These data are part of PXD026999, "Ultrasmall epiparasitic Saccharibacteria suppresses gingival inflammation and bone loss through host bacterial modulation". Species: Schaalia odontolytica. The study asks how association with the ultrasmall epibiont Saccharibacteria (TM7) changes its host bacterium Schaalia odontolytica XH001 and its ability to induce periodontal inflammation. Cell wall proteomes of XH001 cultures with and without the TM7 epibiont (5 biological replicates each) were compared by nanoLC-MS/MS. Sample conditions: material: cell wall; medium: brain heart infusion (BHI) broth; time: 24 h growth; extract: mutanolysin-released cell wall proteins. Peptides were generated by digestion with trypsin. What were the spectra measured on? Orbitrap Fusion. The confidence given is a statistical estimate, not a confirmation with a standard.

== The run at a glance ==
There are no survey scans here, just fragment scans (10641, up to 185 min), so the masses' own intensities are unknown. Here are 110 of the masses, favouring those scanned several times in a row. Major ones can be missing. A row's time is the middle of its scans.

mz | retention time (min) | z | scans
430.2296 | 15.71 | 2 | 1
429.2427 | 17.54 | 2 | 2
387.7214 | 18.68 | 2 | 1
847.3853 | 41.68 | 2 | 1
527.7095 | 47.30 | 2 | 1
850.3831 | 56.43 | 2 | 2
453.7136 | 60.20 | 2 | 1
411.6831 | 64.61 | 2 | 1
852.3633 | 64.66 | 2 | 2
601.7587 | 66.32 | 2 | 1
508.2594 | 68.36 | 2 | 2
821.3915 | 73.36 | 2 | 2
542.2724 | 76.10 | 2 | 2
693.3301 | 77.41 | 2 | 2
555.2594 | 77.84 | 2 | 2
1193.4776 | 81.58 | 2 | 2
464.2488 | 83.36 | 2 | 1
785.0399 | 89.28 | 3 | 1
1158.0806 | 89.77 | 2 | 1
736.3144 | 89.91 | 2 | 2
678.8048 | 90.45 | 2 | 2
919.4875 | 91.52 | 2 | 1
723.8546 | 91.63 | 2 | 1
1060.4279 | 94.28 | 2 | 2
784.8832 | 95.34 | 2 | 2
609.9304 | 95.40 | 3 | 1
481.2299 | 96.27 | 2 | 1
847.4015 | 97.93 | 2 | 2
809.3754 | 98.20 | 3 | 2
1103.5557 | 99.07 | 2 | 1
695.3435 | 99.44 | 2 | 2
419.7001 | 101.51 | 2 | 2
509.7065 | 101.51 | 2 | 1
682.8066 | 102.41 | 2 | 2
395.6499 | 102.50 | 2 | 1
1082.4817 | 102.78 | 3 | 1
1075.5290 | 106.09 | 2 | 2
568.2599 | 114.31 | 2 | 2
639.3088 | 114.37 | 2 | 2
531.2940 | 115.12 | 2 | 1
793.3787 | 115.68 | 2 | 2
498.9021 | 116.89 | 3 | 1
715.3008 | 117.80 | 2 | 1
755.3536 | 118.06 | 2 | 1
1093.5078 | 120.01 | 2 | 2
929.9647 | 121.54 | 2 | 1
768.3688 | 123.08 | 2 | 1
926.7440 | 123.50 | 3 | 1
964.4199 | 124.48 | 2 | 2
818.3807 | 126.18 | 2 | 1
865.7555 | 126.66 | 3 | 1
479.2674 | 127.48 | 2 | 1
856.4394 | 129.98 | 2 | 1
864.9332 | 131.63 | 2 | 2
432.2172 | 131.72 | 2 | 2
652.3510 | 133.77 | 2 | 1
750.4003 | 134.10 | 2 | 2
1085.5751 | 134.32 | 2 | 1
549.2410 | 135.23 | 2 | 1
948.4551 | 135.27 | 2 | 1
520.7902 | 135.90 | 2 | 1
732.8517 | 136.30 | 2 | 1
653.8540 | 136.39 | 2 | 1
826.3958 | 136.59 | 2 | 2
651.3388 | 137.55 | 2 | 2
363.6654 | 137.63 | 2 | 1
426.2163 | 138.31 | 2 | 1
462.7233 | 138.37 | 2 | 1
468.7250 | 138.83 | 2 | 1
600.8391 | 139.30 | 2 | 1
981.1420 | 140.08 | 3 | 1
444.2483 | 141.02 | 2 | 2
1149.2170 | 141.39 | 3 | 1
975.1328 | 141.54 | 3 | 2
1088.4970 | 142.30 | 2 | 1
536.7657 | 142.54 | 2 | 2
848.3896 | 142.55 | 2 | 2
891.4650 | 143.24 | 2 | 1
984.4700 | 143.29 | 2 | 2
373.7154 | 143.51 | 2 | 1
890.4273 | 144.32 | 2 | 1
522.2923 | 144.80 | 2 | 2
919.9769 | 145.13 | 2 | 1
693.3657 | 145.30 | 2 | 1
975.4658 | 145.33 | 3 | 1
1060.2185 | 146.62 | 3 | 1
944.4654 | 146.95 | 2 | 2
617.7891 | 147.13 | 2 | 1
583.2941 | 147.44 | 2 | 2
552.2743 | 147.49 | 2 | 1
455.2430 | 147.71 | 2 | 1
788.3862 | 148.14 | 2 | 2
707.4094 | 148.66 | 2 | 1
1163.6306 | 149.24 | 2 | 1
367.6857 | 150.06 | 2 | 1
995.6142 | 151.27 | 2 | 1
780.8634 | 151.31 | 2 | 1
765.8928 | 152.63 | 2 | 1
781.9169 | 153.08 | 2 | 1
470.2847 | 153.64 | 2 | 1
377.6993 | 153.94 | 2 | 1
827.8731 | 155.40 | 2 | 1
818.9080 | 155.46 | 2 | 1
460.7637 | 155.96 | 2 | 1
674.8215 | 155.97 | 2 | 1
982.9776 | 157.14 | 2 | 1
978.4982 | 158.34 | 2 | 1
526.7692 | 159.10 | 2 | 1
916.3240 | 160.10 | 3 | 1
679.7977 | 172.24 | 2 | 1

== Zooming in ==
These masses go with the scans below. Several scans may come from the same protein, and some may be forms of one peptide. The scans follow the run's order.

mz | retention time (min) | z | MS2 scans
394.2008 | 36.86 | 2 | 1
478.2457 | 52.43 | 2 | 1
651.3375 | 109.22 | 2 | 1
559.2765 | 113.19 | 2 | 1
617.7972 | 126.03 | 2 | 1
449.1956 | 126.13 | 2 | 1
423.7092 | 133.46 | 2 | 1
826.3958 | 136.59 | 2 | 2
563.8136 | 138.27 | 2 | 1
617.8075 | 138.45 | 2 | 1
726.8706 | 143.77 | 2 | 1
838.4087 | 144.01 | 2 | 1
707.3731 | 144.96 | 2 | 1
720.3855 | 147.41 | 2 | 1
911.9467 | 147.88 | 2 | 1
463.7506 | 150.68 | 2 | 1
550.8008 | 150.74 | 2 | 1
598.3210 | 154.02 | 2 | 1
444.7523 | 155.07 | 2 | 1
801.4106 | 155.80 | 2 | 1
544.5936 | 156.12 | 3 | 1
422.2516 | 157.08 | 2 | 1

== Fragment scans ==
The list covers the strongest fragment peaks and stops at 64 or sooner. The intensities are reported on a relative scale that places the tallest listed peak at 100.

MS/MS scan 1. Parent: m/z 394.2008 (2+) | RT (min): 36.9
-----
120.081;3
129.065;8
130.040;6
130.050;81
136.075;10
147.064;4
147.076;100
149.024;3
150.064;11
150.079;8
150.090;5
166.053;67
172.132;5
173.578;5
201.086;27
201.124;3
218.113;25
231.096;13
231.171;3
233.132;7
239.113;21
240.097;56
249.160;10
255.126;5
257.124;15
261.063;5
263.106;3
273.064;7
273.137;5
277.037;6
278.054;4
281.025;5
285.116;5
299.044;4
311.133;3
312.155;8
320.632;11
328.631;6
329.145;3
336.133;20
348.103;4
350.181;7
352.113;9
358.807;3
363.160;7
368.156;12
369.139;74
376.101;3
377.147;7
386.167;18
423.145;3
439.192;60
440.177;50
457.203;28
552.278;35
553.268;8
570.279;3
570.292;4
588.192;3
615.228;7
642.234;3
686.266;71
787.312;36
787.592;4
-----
Top hit: QQEALAQ (0.98)
Protein: PspA/IM30 family protein (APY09_01245, A0A0V8RY82)
Marked peaks:
147.076	y1
218.113	y2
257.124	b2
386.167	b3
457.203	b4
570.292	b5
129.065	y1-H2O
130.050	y1-NH3
201.086	y2-NH3
239.113	b2-H2O
240.097	b2-NH3
368.156	b3-H2O
369.139	b3-NH3
439.192	b4-H2O
440.177	b4-NH3
552.278	b5-H2O
311.133	internal QEA-H2O
329.145	internal QEA

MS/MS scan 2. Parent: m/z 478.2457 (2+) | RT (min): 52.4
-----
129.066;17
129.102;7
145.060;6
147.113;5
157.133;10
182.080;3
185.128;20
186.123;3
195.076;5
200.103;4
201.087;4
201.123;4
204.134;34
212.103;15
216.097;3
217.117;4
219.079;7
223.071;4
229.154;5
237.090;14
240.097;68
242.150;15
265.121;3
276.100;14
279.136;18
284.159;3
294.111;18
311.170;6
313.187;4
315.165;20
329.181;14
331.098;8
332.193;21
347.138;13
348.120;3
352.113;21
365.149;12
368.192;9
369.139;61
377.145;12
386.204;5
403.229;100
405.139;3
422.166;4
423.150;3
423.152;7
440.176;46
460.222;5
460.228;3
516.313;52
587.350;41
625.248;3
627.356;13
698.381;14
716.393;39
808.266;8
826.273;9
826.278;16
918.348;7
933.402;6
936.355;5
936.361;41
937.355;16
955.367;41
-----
Top hit: (pyro)-QQEALAQGK (0.99)
Protein: PspA/IM30 family protein (APY09_01245, A0A0V8RY82)
Marked peaks:
147.113	y1
204.134	y2
332.193	y3
403.229	y4
516.313	y5
587.350	y6
716.393	y7
240.097	b2
369.139	b3
440.176	b4
129.102	y1-H2O
186.123	y2-H2O
315.165	y3-NH3
386.204	y4-NH3
698.381	y7-H2O
223.071	b2-NH3
352.113	b3-NH3
422.166	b4-H2O
423.152	b4-NH3
212.103	a2
157.133	internal AL-CO
185.128	internal AL
200.103	internal AQ
201.087	internal EA
313.187	internal LAQ

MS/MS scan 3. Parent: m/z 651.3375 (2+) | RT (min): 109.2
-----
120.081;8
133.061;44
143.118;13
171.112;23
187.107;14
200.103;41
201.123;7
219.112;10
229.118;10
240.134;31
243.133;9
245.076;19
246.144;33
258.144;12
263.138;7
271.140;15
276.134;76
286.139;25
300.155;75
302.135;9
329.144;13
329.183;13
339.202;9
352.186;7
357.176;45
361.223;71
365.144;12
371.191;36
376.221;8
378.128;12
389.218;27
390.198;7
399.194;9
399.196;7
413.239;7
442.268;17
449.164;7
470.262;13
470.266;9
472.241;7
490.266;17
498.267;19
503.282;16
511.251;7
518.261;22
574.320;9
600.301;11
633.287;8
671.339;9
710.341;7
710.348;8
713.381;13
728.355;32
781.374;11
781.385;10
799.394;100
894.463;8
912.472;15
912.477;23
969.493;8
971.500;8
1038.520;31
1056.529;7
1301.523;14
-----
Top hit: AQAQVTEALGSIN (0.99)
Protein: PspA/IM30 family protein (APY09_01245, A0A0V8RY82)
Marked peaks:
133.061	y1
246.144	y2
390.198	y4
503.282	y5
574.320	y6
200.103	b2
271.140	b3
399.196	b4
498.267	b5
728.355	b7
799.394	b8
912.477	b9
969.493	b10
1056.529	b11
229.118	y2-NH3
710.348	b7-H2O
781.385	b8-H2O
894.463	b9-H2O
1038.520	b11-H2O
240.134	internal LGS-H2O
258.144	internal LGS
302.135	internal TEA
329.183	internal QVT
371.191	internal EALG

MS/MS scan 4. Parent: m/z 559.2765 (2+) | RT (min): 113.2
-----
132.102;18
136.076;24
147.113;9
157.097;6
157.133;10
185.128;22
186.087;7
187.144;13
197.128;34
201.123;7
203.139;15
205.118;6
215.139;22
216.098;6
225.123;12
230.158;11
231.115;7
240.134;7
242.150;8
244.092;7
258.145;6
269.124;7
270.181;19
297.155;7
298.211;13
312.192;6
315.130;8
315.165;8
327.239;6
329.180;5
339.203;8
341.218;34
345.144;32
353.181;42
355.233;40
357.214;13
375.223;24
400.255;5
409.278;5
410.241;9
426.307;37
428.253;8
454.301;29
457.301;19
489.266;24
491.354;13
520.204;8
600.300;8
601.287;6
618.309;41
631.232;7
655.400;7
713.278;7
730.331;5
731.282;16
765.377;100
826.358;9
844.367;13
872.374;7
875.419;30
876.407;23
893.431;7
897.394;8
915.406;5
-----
Top hit: (pyro)-QIQFENEVK (0.90)
Protein: PspA/IM30 family protein (APY09_01245, A0A0V8RY82)
Marked peaks:
147.113	y1
375.223	y3
489.266	y4
618.309	y5
765.377	y6
893.431	y7
225.123	b2
353.181	b3
872.374	b7
357.214	y3-H2O
600.300	y5-H2O
601.287	y5-NH3
875.419	y7-H2O
876.407	y7-NH3
197.128	a2
520.204	internal FENE

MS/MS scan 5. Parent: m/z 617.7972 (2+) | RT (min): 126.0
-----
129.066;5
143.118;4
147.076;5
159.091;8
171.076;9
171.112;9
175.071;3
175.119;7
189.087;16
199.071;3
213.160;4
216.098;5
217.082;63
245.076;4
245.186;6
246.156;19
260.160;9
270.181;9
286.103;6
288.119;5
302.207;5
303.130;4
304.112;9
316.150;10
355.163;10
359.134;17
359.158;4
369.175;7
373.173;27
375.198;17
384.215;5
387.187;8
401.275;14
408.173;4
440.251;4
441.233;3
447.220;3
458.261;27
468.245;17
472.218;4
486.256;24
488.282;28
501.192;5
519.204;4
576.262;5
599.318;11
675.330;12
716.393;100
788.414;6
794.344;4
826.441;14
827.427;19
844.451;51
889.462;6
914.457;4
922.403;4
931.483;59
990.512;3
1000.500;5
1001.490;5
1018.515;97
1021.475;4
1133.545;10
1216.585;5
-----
Top hit: TDSSQVEIEAR (0.99)
Protein: PspA/IM30 family protein (APY09_01245, A0A0V8RY82)
Marked peaks:
175.119	y1
246.156	y2
375.198	y3
488.282	y4
716.393	y6
844.451	y7
931.483	y8
1018.515	y9
1133.545	y10
217.082	b2
304.112	b3
519.204	b5
599.318	y5-H2O
826.441	y7-H2O
827.427	y7-NH3
914.457	y8-NH3
1000.500	y9-H2O
1001.490	y9-NH3
199.071	b2-H2O
286.103	b3-H2O
501.192	b5-H2O
189.087	a2
147.076	internal SS-CO
175.071	internal SS
216.098	internal SQ
303.130	internal SSQ

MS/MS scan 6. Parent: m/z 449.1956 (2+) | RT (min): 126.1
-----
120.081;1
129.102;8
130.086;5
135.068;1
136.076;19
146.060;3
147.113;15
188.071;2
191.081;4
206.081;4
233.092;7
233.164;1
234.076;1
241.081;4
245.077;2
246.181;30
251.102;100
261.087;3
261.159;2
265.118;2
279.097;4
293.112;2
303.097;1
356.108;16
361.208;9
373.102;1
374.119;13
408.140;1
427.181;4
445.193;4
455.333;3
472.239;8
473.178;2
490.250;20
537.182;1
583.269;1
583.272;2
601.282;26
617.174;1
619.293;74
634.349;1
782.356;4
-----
Top hit: DYEEDVK (0.99)
Protein: PspA/IM30 family protein (APY09_01245, A0A0V8RY82)
Marked peaks:
147.113	y1
246.181	y2
361.208	y3
490.250	y4
619.293	y5
782.356	y6
279.097	b2
408.140	b3
537.182	b4
129.102	y1-H2O
130.086	y1-NH3
472.239	y4-H2O
601.282	y5-H2O
261.087	b2-H2O
251.102	a2
245.077	internal ED
265.118	internal YE-CO
293.112	internal YE
356.108	internal EED-H2O
374.119	internal EED
136.076	imm Y

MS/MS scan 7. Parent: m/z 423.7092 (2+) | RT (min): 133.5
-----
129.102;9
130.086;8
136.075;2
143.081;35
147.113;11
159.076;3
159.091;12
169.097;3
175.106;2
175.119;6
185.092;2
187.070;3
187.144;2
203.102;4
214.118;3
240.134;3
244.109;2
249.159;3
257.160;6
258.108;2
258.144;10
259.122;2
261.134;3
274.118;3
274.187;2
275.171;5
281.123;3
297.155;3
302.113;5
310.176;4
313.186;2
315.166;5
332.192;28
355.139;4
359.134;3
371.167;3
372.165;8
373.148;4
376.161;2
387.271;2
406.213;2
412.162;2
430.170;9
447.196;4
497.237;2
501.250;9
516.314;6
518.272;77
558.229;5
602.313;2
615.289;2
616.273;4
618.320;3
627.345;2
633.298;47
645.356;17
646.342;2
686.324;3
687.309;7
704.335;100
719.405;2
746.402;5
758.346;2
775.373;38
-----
Top hit: AAADWGQK (0.99)
Protein: PspA/IM30 family protein (APY09_01245, A0A0V8RY82)
Marked peaks:
147.113	y1
275.171	y2
332.192	y3
518.272	y4
633.298	y5
704.335	y6
775.373	y7
143.081	b2
214.118	b3
129.102	y1-H2O
130.086	y1-NH3
257.160	y2-H2O
258.144	y2-NH3
315.166	y3-NH3
501.250	y4-NH3
615.289	y5-H2O
616.273	y5-NH3
686.324	y6-H2O
687.309	y6-NH3
758.346	y7-NH3
159.076	internal AD-CO
187.070	internal AD
244.109	internal WG
258.108	internal AAD
274.118	internal DW-CO
302.113	internal DW
359.134	internal DWG
372.165	internal WGQ
373.148	internal ADW
430.170	internal ADWG
159.091	imm W

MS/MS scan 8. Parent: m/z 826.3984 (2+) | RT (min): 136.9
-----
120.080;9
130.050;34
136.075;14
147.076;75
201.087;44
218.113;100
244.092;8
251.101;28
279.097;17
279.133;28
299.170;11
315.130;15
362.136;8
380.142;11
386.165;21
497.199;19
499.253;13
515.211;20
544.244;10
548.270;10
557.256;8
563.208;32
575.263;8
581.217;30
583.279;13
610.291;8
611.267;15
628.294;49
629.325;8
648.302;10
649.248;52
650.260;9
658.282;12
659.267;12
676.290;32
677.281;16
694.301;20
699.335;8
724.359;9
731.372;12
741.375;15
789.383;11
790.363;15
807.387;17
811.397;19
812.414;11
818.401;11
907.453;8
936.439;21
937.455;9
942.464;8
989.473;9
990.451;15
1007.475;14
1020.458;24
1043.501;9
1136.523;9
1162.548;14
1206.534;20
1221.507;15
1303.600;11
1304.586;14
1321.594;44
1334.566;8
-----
Top hit: DYTNSIIEAENAIAQ (0.99)
Protein: PspA/IM30 family protein (APY09_01245, A0A0V8RY82)
Marked peaks:
147.076	y1
218.113	y2
279.097	b2
380.142	b3
581.217	b5
694.301	b6
807.387	b7
936.439	b8
1007.475	b9
1136.523	b10
1321.594	b12
130.050	y1-NH3
201.087	y2-NH3
499.253	y5-NH3
628.294	y6-NH3
699.335	y7-NH3
362.136	b3-H2O
563.208	b5-H2O
676.290	b6-H2O
677.281	b6-NH3
789.383	b7-H2O
790.363	b7-NH3
989.473	b9-H2O
990.451	b9-NH3
1303.600	b12-H2O
1304.586	b12-NH3
251.101	a2
244.092	internal EN
299.170	internal NAI
315.130	internal AEN
386.165	internal AENA
136.075	imm Y

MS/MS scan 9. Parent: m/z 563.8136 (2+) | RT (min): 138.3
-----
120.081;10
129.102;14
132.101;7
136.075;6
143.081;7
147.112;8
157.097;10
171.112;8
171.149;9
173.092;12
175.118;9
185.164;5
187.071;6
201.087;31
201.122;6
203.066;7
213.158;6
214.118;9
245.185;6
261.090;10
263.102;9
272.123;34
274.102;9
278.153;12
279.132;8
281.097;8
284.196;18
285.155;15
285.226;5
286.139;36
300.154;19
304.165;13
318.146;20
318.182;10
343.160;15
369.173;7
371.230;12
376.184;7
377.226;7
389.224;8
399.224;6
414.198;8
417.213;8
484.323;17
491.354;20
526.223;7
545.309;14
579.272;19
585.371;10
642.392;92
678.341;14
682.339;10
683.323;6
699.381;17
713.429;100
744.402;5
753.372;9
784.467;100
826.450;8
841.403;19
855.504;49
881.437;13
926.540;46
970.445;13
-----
Top hit: AEAAAAGTPLVR (0.99)
Protein: 3-isopropylmalate dehydrogenase (leuB, A0A0V8RRW7)
Marked peaks:
175.118	y1
484.323	y4
585.371	y5
642.392	y6
713.429	y7
784.467	y8
855.504	y9
926.540	y10
201.087	b2
272.123	b3
343.160	b4
414.198	b5
173.092	a2
143.081	internal AA
185.164	internal LV-CO
213.158	internal LV
214.118	internal AAA
285.155	internal AAAA

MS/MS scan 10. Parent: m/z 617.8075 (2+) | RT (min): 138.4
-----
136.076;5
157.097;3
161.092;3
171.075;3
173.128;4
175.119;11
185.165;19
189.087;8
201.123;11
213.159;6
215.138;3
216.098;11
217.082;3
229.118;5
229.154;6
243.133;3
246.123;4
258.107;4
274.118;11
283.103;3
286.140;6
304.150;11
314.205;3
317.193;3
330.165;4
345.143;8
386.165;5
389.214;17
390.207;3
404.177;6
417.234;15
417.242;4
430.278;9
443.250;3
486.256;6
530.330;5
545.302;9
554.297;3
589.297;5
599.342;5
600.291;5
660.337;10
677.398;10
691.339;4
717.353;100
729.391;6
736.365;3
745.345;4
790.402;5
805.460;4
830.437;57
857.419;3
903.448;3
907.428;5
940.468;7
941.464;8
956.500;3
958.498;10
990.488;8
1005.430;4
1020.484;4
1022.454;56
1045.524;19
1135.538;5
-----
Top hit: STSQIGDDIAAR isolated at M+1 (0.99)
Protein: 3-isopropylmalate dehydrogenase (leuB, A0A0V8RRW7)
Marked peaks:
175.119	y1
317.193	y3
430.278	y4
545.302	y5
660.337	y6
717.353	y7
830.437	y8
958.498	y9
1045.524	y10
189.087	b2
404.177	b4
941.464	y9-NH3
171.075	b2-H2O
258.107	b3-H2O
386.165	b4-H2O
161.092	a2
201.123	internal DI-CO
216.098	internal SQ
229.118	internal DI
286.140	internal IGD

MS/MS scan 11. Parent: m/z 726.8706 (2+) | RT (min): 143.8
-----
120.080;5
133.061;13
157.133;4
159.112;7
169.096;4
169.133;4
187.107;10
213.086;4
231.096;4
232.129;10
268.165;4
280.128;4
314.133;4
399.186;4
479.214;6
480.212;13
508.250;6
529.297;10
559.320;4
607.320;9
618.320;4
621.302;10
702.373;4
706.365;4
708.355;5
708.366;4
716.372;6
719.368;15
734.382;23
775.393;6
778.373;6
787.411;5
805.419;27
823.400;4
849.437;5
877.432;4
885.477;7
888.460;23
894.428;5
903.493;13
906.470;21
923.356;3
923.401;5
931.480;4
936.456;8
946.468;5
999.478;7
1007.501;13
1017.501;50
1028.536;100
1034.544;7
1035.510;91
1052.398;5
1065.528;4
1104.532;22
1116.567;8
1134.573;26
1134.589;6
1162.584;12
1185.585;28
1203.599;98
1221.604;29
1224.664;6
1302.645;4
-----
Top hit: VGTPHEIATEVSVN (0.99)
Protein: 3-isopropylmalate dehydrogenase (leuB, A0A0V8RRW7)
Marked peaks:
133.061	y1
232.129	y2
621.302	b6
734.382	b7
805.419	b8
906.470	b9
1035.510	b10
1134.573	b11
1221.604	b12
716.372	b7-H2O
787.411	b8-H2O
888.460	b9-H2O
1017.501	b10-H2O
1116.567	b11-H2O
1203.599	b12-H2O
159.112	internal VS-CO
169.096	internal VS-H2O
187.107	internal VS
213.086	internal TE-H2O
231.096	internal TE

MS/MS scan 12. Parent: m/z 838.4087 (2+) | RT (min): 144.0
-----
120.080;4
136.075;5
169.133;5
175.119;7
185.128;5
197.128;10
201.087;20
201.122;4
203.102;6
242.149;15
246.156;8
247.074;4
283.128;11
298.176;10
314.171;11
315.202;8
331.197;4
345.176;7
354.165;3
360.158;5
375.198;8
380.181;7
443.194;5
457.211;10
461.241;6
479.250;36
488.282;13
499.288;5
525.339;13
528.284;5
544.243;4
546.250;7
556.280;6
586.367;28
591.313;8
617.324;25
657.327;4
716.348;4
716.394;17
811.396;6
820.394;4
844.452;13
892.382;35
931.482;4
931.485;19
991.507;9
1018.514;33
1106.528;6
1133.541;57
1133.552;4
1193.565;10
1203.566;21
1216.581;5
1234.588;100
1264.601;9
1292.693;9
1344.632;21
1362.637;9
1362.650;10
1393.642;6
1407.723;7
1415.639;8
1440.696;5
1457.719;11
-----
Against scan 5, this peptide measures about 441.22 Da heavier. Recurring here: that scan's y2, y3, y4, y6, y7, y8, y9 and y10.
Top hit: AELQTDSSQVEIEAR (0.99)
Protein: PspA/IM30 family protein (APY09_01245, A0A0V8RY82)
Marked peaks:
175.119	y1
246.156	y2
375.198	y3
488.282	y4
617.324	y5
716.394	y6
844.452	y7
931.485	y8
1018.514	y9
1133.541	y10
1234.588	y11
1362.650	y12
201.087	b2
314.171	b3
1216.581	y11-H2O
1344.632	y12-H2O
1457.719	y13-H2O
242.149	internal LQ

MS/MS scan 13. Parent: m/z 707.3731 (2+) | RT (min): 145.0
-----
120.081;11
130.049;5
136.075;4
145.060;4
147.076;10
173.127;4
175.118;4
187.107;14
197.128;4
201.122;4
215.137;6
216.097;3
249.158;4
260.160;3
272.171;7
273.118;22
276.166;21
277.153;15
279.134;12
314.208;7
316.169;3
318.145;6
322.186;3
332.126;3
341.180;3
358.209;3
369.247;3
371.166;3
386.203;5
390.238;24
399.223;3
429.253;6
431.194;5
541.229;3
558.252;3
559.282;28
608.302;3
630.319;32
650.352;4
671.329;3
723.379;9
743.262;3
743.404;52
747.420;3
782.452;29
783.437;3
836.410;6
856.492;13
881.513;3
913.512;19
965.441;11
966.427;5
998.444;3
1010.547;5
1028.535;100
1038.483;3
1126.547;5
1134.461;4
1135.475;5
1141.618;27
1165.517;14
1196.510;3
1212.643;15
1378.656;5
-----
Top hit: SGQLDGIIAPADTR (0.99)
Protein: Methylmalonyl-CoA carboxyltransferase (APY09_06885, A0A0V8RT63)
Marked peaks:
175.118	y1
276.166	y2
559.282	y5
630.319	y6
743.404	y7
856.492	y8
913.512	y9
1028.535	y10
1141.618	y11
145.060	b2
273.118	b3
386.203	b4
558.252	b6
671.329	b7
541.229	b6-NH3
358.209	a4
399.223	internal LDGI

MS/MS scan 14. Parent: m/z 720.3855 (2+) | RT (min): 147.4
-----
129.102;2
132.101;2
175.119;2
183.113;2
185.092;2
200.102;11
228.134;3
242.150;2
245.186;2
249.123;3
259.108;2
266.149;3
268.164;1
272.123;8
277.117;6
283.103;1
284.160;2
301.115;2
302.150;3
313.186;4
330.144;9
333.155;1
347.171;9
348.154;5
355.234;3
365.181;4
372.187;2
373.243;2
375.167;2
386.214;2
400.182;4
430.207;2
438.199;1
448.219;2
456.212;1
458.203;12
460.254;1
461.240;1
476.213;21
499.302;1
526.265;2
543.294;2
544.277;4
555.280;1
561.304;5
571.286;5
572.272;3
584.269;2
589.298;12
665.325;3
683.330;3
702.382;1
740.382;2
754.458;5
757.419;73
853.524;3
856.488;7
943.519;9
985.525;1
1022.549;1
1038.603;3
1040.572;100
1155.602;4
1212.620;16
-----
Top hit: GAVGDPSVPSGVLER (0.90)
Protein: 3-isopropylmalate dehydrogenase (leuB, A0A0V8RRW7)
Marked peaks:
175.119	y1
757.419	y7
856.488	y8
943.519	y9
1040.572	y10
1155.602	y11
1212.620	y12
228.134	b3
400.182	b5
584.269	b7
683.330	b8
665.325	b8-H2O
372.187	a5
185.092	internal PS
266.149	internal PSV-H2O
272.123	internal VGD
284.160	internal PSV

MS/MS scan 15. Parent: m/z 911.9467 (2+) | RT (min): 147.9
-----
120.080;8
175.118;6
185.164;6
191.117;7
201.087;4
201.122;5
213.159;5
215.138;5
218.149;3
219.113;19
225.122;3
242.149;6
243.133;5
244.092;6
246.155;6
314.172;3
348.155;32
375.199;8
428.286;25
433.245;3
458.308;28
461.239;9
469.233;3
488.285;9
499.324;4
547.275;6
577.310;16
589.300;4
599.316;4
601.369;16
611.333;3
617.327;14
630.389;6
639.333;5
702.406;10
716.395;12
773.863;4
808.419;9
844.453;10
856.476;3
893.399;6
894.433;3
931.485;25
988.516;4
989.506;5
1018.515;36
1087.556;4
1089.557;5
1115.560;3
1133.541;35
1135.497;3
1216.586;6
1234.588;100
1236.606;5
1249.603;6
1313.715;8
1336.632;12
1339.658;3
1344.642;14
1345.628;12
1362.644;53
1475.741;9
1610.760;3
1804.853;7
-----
Against scan 12, the neutral mass is about 147.08 Da heavier. Shared peaks include scan 12's y5, y6, y7, y8, y9, y10, y11 and y12. Moved by the same mass: scan 12's b2 to 348.155 (b3 here), b3 to 461.239 (b4 here).
Top hit: FAELQTDSSQVEIEAR (0.99)
Protein: PspA/IM30 family protein (APY09_01245, A0A0V8RY82)
Marked peaks:
175.118	y1
246.155	y2
375.199	y3
488.285	y4
617.327	y5
716.395	y6
844.453	y7
931.485	y8
1018.515	y9
1133.541	y10
1234.588	y11
1362.644	y12
1475.741	y13
219.113	b2
348.155	b3
461.239	b4
589.300	b5
599.316	y5-H2O
1216.586	y11-H2O
1344.642	y12-H2O
1345.628	y12-NH3
191.117	a2
433.245	a4
201.087	internal AE
215.138	internal EL-CO
225.122	internal EL-H2O
242.149	internal LQ
243.133	internal EL
314.172	internal AEL
120.080	imm F

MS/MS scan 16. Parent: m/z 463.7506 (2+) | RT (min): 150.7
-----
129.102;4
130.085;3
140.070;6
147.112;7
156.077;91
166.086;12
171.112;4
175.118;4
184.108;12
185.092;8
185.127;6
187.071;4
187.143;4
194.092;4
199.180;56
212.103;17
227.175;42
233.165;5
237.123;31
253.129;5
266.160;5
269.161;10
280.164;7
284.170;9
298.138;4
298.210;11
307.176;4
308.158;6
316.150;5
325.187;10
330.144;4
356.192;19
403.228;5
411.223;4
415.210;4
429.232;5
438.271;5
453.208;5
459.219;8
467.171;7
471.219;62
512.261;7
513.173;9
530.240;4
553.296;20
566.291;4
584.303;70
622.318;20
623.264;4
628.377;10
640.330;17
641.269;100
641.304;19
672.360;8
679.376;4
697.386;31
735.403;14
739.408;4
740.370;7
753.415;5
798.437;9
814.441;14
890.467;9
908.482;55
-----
Top hit: QTIIDSLH (0.99)
Protein: Methylmalonyl-CoA carboxyltransferase (APY09_06885, A0A0V8RT63)
Marked peaks:
156.077	y1
269.161	y2
356.192	y3
471.219	y4
584.303	y5
697.386	y6
798.437	y7
453.208	y4-H2O
566.291	y5-H2O
679.376	y6-H2O
212.103	b2-H2O
325.187	b3-H2O
438.271	b4-H2O
553.296	b5-H2O
640.330	b6-H2O
753.415	b7-H2O
199.180	internal II-CO
227.175	internal II
298.138	internal IDS-H2O
316.150	internal IDS
429.232	internal IIDS

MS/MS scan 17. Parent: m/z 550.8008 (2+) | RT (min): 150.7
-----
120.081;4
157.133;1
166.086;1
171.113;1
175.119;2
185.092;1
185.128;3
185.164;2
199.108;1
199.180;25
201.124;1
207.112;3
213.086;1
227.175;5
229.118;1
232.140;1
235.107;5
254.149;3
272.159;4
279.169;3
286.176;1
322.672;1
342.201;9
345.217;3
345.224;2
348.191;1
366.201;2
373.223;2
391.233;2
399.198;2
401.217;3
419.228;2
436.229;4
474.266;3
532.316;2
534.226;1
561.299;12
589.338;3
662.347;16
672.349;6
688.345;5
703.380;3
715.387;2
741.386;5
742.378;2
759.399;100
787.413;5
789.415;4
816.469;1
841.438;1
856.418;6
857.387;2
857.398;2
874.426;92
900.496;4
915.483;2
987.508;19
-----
Top hit: ILDPTSELGR (0.99)
Protein: PspA/IM30 family protein (APY09_01245, A0A0V8RY82)
Marked peaks:
175.119	y1
232.140	y2
345.224	y3
474.266	y4
561.299	y5
662.347	y6
759.399	y7
874.426	y8
987.508	y9
227.175	b2
342.201	b3
322.672	y6-H2O(2+)
741.386	y7-H2O
742.378	y7-NH3
856.418	y8-H2O
857.398	y8-NH3
199.180	a2
171.113	internal LG
185.092	internal DP-CO
199.108	internal PT
201.124	internal LD-CO
213.086	internal DP
229.118	internal LD

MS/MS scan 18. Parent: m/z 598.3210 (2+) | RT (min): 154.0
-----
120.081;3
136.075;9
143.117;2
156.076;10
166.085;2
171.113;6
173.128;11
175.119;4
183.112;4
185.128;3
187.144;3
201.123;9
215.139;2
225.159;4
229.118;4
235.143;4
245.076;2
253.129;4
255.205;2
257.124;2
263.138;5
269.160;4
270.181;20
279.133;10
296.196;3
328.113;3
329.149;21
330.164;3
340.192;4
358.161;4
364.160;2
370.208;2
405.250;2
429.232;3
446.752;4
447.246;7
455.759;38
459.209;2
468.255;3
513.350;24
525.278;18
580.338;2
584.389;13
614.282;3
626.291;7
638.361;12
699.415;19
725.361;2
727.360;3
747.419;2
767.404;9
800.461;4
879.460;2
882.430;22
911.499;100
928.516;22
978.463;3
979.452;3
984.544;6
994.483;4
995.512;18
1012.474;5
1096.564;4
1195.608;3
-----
Top hit: VTLDELGGAAIH (0.99)
Protein: Methylmalonyl-CoA carboxyltransferase (APY09_06885, A0A0V8RT63)
Marked peaks:
156.076	y1
269.160	y2
340.192	y3
468.255	y5
525.278	y6
263.138	y6(2+)
638.361	y7
767.404	y8
882.430	y9
995.512	y10
1096.564	y11
201.123	b2
429.232	b4
183.112	b2-H2O
296.196	b3-H2O
173.128	a2
257.124	internal GGAA
330.164	internal TLD
358.161	internal LDE
459.209	internal TLDE

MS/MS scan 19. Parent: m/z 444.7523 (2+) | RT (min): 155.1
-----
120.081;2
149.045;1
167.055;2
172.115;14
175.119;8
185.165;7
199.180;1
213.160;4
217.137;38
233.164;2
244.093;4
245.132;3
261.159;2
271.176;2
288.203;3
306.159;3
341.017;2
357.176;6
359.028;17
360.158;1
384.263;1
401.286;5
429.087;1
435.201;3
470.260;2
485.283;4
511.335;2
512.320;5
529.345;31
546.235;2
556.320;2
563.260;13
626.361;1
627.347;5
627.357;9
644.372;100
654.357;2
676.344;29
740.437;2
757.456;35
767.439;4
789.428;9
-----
Top hit: MIDQLIR (0.80) / MLDQLIR (0.20)
Protein: PspA/IM30 family protein (APY09_01245, A0A0V8RY82)
Marked peaks, assuming the first:
175.119	y1
288.203	y2
401.286	y3
529.345	y4
644.372	y5
757.456	y6
245.132	b2
360.158	b3
271.176	y2-NH3
384.263	y3-NH3
511.335	y4-H2O
512.320	y4-NH3
626.361	y5-H2O
627.347	y5-NH3
217.137	a2
244.093	internal DQ
357.176	internal IDQ
470.260	internal IDQL

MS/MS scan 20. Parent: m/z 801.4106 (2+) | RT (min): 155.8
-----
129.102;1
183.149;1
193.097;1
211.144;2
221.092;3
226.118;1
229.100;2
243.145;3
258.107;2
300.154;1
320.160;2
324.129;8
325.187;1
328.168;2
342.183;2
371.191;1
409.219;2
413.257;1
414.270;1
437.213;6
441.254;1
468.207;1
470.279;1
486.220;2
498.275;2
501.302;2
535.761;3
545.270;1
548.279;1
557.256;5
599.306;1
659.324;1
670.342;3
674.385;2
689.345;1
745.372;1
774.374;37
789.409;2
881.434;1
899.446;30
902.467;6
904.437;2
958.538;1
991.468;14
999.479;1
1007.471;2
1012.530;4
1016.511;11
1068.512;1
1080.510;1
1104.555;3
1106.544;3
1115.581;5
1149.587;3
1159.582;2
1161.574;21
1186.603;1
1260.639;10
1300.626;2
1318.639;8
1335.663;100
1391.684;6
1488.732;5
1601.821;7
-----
Top hit: LPMVGISDDEVSALR (0.99)
Protein: 4-hydroxy-tetrahydrodipicolinate synthase (dapA_1, A0A2X0VQE4)
Marked peaks:
674.385	y6
789.409	y7
904.437	y8
991.468	y9
1104.555	y10
1161.574	y11
1260.639	y12
1391.684	y13
1488.732	y14
211.144	b2
342.183	b3
441.254	b4
498.275	b5
183.149	a2
413.257	a4
470.279	a5
1601.821	prec
328.168	internal PMV

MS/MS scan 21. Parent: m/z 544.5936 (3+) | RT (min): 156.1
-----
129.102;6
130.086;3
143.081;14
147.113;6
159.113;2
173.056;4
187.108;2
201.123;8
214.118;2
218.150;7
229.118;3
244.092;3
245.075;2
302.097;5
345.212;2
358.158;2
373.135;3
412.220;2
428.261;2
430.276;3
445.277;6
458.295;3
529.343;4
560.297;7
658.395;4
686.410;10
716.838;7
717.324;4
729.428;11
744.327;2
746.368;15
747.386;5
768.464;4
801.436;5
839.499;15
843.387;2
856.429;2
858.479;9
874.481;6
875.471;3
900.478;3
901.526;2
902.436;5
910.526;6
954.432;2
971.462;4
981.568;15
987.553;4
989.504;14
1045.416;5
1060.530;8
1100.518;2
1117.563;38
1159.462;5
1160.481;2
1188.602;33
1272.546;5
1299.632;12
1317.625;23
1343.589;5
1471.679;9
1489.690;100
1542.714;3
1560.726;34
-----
Top hit: AAGDEAGADKWDNLAK (0.99)
Protein: PspA/IM30 family protein (APY09_01245, A0A0V8RY82)
Marked peaks:
147.113	y1
218.150	y2
445.277	y4
560.297	y5
874.481	y7
989.504	y8
1117.563	y10
1188.602	y11
716.838	y13(2+)
1489.690	y14
1560.726	y15
143.081	b2
129.102	y1-H2O
130.086	y1-NH3
201.123	y2-NH3
1299.632	y12-H2O
1471.679	y14-H2O
1542.714	y15-H2O
173.056	internal GD
244.092	internal AGD
245.075	internal DE
302.097	internal GDE
373.135	internal AGDE

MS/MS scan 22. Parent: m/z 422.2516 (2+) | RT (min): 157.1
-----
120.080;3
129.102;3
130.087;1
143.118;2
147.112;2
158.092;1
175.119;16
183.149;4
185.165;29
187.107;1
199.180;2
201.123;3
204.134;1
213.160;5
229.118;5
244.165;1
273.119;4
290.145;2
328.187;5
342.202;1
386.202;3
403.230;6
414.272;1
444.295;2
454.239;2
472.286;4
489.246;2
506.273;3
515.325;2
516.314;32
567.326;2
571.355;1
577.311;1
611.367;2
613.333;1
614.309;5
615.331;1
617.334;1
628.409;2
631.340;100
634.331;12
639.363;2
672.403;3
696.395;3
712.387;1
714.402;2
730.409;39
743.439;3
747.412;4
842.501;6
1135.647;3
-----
Top hit: IVDLIDR (0.99)
Protein: Methylmalonyl-CoA carboxyltransferase (APY09_06885, A0A0V8RT63)
Marked peaks:
175.119	y1
290.145	y2
403.230	y3
516.314	y4
631.340	y5
730.409	y6
213.160	b2
328.187	b3
158.092	y1-NH3
273.119	y2-NH3
386.202	y3-NH3
613.333	y5-H2O
614.309	y5-NH3
185.165	a2
201.123	internal DL-CO
229.118	internal DL
342.202	internal DLI

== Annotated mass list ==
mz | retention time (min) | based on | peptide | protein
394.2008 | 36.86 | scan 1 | QQEALAQ | PspA/IM30 family protein (A0A0V8RY82)
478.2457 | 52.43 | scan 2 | (pyro)-QQEALAQGK | PspA/IM30 family protein (A0A0V8RY82)
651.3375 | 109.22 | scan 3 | AQAQVTEALGSIN | PspA/IM30 family protein (A0A0V8RY82)
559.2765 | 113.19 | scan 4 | (pyro)-QIQFENEVK | PspA/IM30 family protein (A0A0V8RY82)
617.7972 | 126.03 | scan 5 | TDSSQVEIEAR | PspA/IM30 family protein (A0A0V8RY82)
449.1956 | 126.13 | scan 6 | DYEEDVK | PspA/IM30 family protein (A0A0V8RY82)
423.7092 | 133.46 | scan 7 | AAADWGQK | PspA/IM30 family protein (A0A0V8RY82)
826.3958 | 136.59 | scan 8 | DYTNSIIEAENAIAQ | PspA/IM30 family protein (A0A0V8RY82)
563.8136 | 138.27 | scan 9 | AEAAAAGTPLVR | leuB
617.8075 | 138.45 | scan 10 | STSQIGDDIAAR isolated at M+1 | leuB
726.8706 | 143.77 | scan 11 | VGTPHEIATEVSVN | leuB
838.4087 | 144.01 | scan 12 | AELQTDSSQVEIEAR | PspA/IM30 family protein (A0A0V8RY82)
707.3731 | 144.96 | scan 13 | SGQLDGIIAPADTR | Methylmalonyl-CoA carboxyltransferase (A0A0V8RT63)
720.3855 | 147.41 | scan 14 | GAVGDPSVPSGVLER | leuB
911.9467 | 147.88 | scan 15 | FAELQTDSSQVEIEAR | PspA/IM30 family protein (A0A0V8RY82)
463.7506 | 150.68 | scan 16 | QTIIDSLH | Methylmalonyl-CoA carboxyltransferase (A0A0V8RT63)
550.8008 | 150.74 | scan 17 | ILDPTSELGR | PspA/IM30 family protein (A0A0V8RY82)
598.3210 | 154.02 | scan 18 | VTLDELGGAAIH | Methylmalonyl-CoA carboxyltransferase (A0A0V8RT63)
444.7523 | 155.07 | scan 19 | MIDQLIR (I or L uncertain) | PspA/IM30 family protein (A0A0V8RY82)
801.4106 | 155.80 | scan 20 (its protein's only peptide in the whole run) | LPMVGISDDEVSALR | 4-hydroxy-tetrahydrodipicolinate synthase (A0A2X0VQE4) (rests on one peptide)
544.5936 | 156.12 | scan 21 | AAGDEAGADKWDNLAK | PspA/IM30 family protein (A0A0V8RY82)
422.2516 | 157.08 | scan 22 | IVDLIDR | Methylmalonyl-CoA carboxyltransferase (A0A0V8RT63)

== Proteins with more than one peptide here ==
- Scans 1, 2, 3, 4, 5, 6, 7, 8, 12, 15, 17, 19 and 21: 13 peptides of PspA/IM30 family protein (APY09_01245, A0A0V8RY82). These scans cover residues 32-53, 64-78, 91-106, 112-120, 166-188, 195-203 and 215-230 of its 241 residues.
- Scans 9, 10, 11 and 14: 4 peptides of 3-isopropylmalate dehydrogenase (leuB, A0A0V8RRW7). These scans cover residues 72-86, 143-156 and 325-348 of its 349 residues.
- Scans 13, 16, 18 and 22: 4 peptides of Methylmalonyl-CoA carboxyltransferase (APY09_06885, A0A0V8RT63). These scans cover residues 106-112, 204-215 and 477-498 of its 518 residues.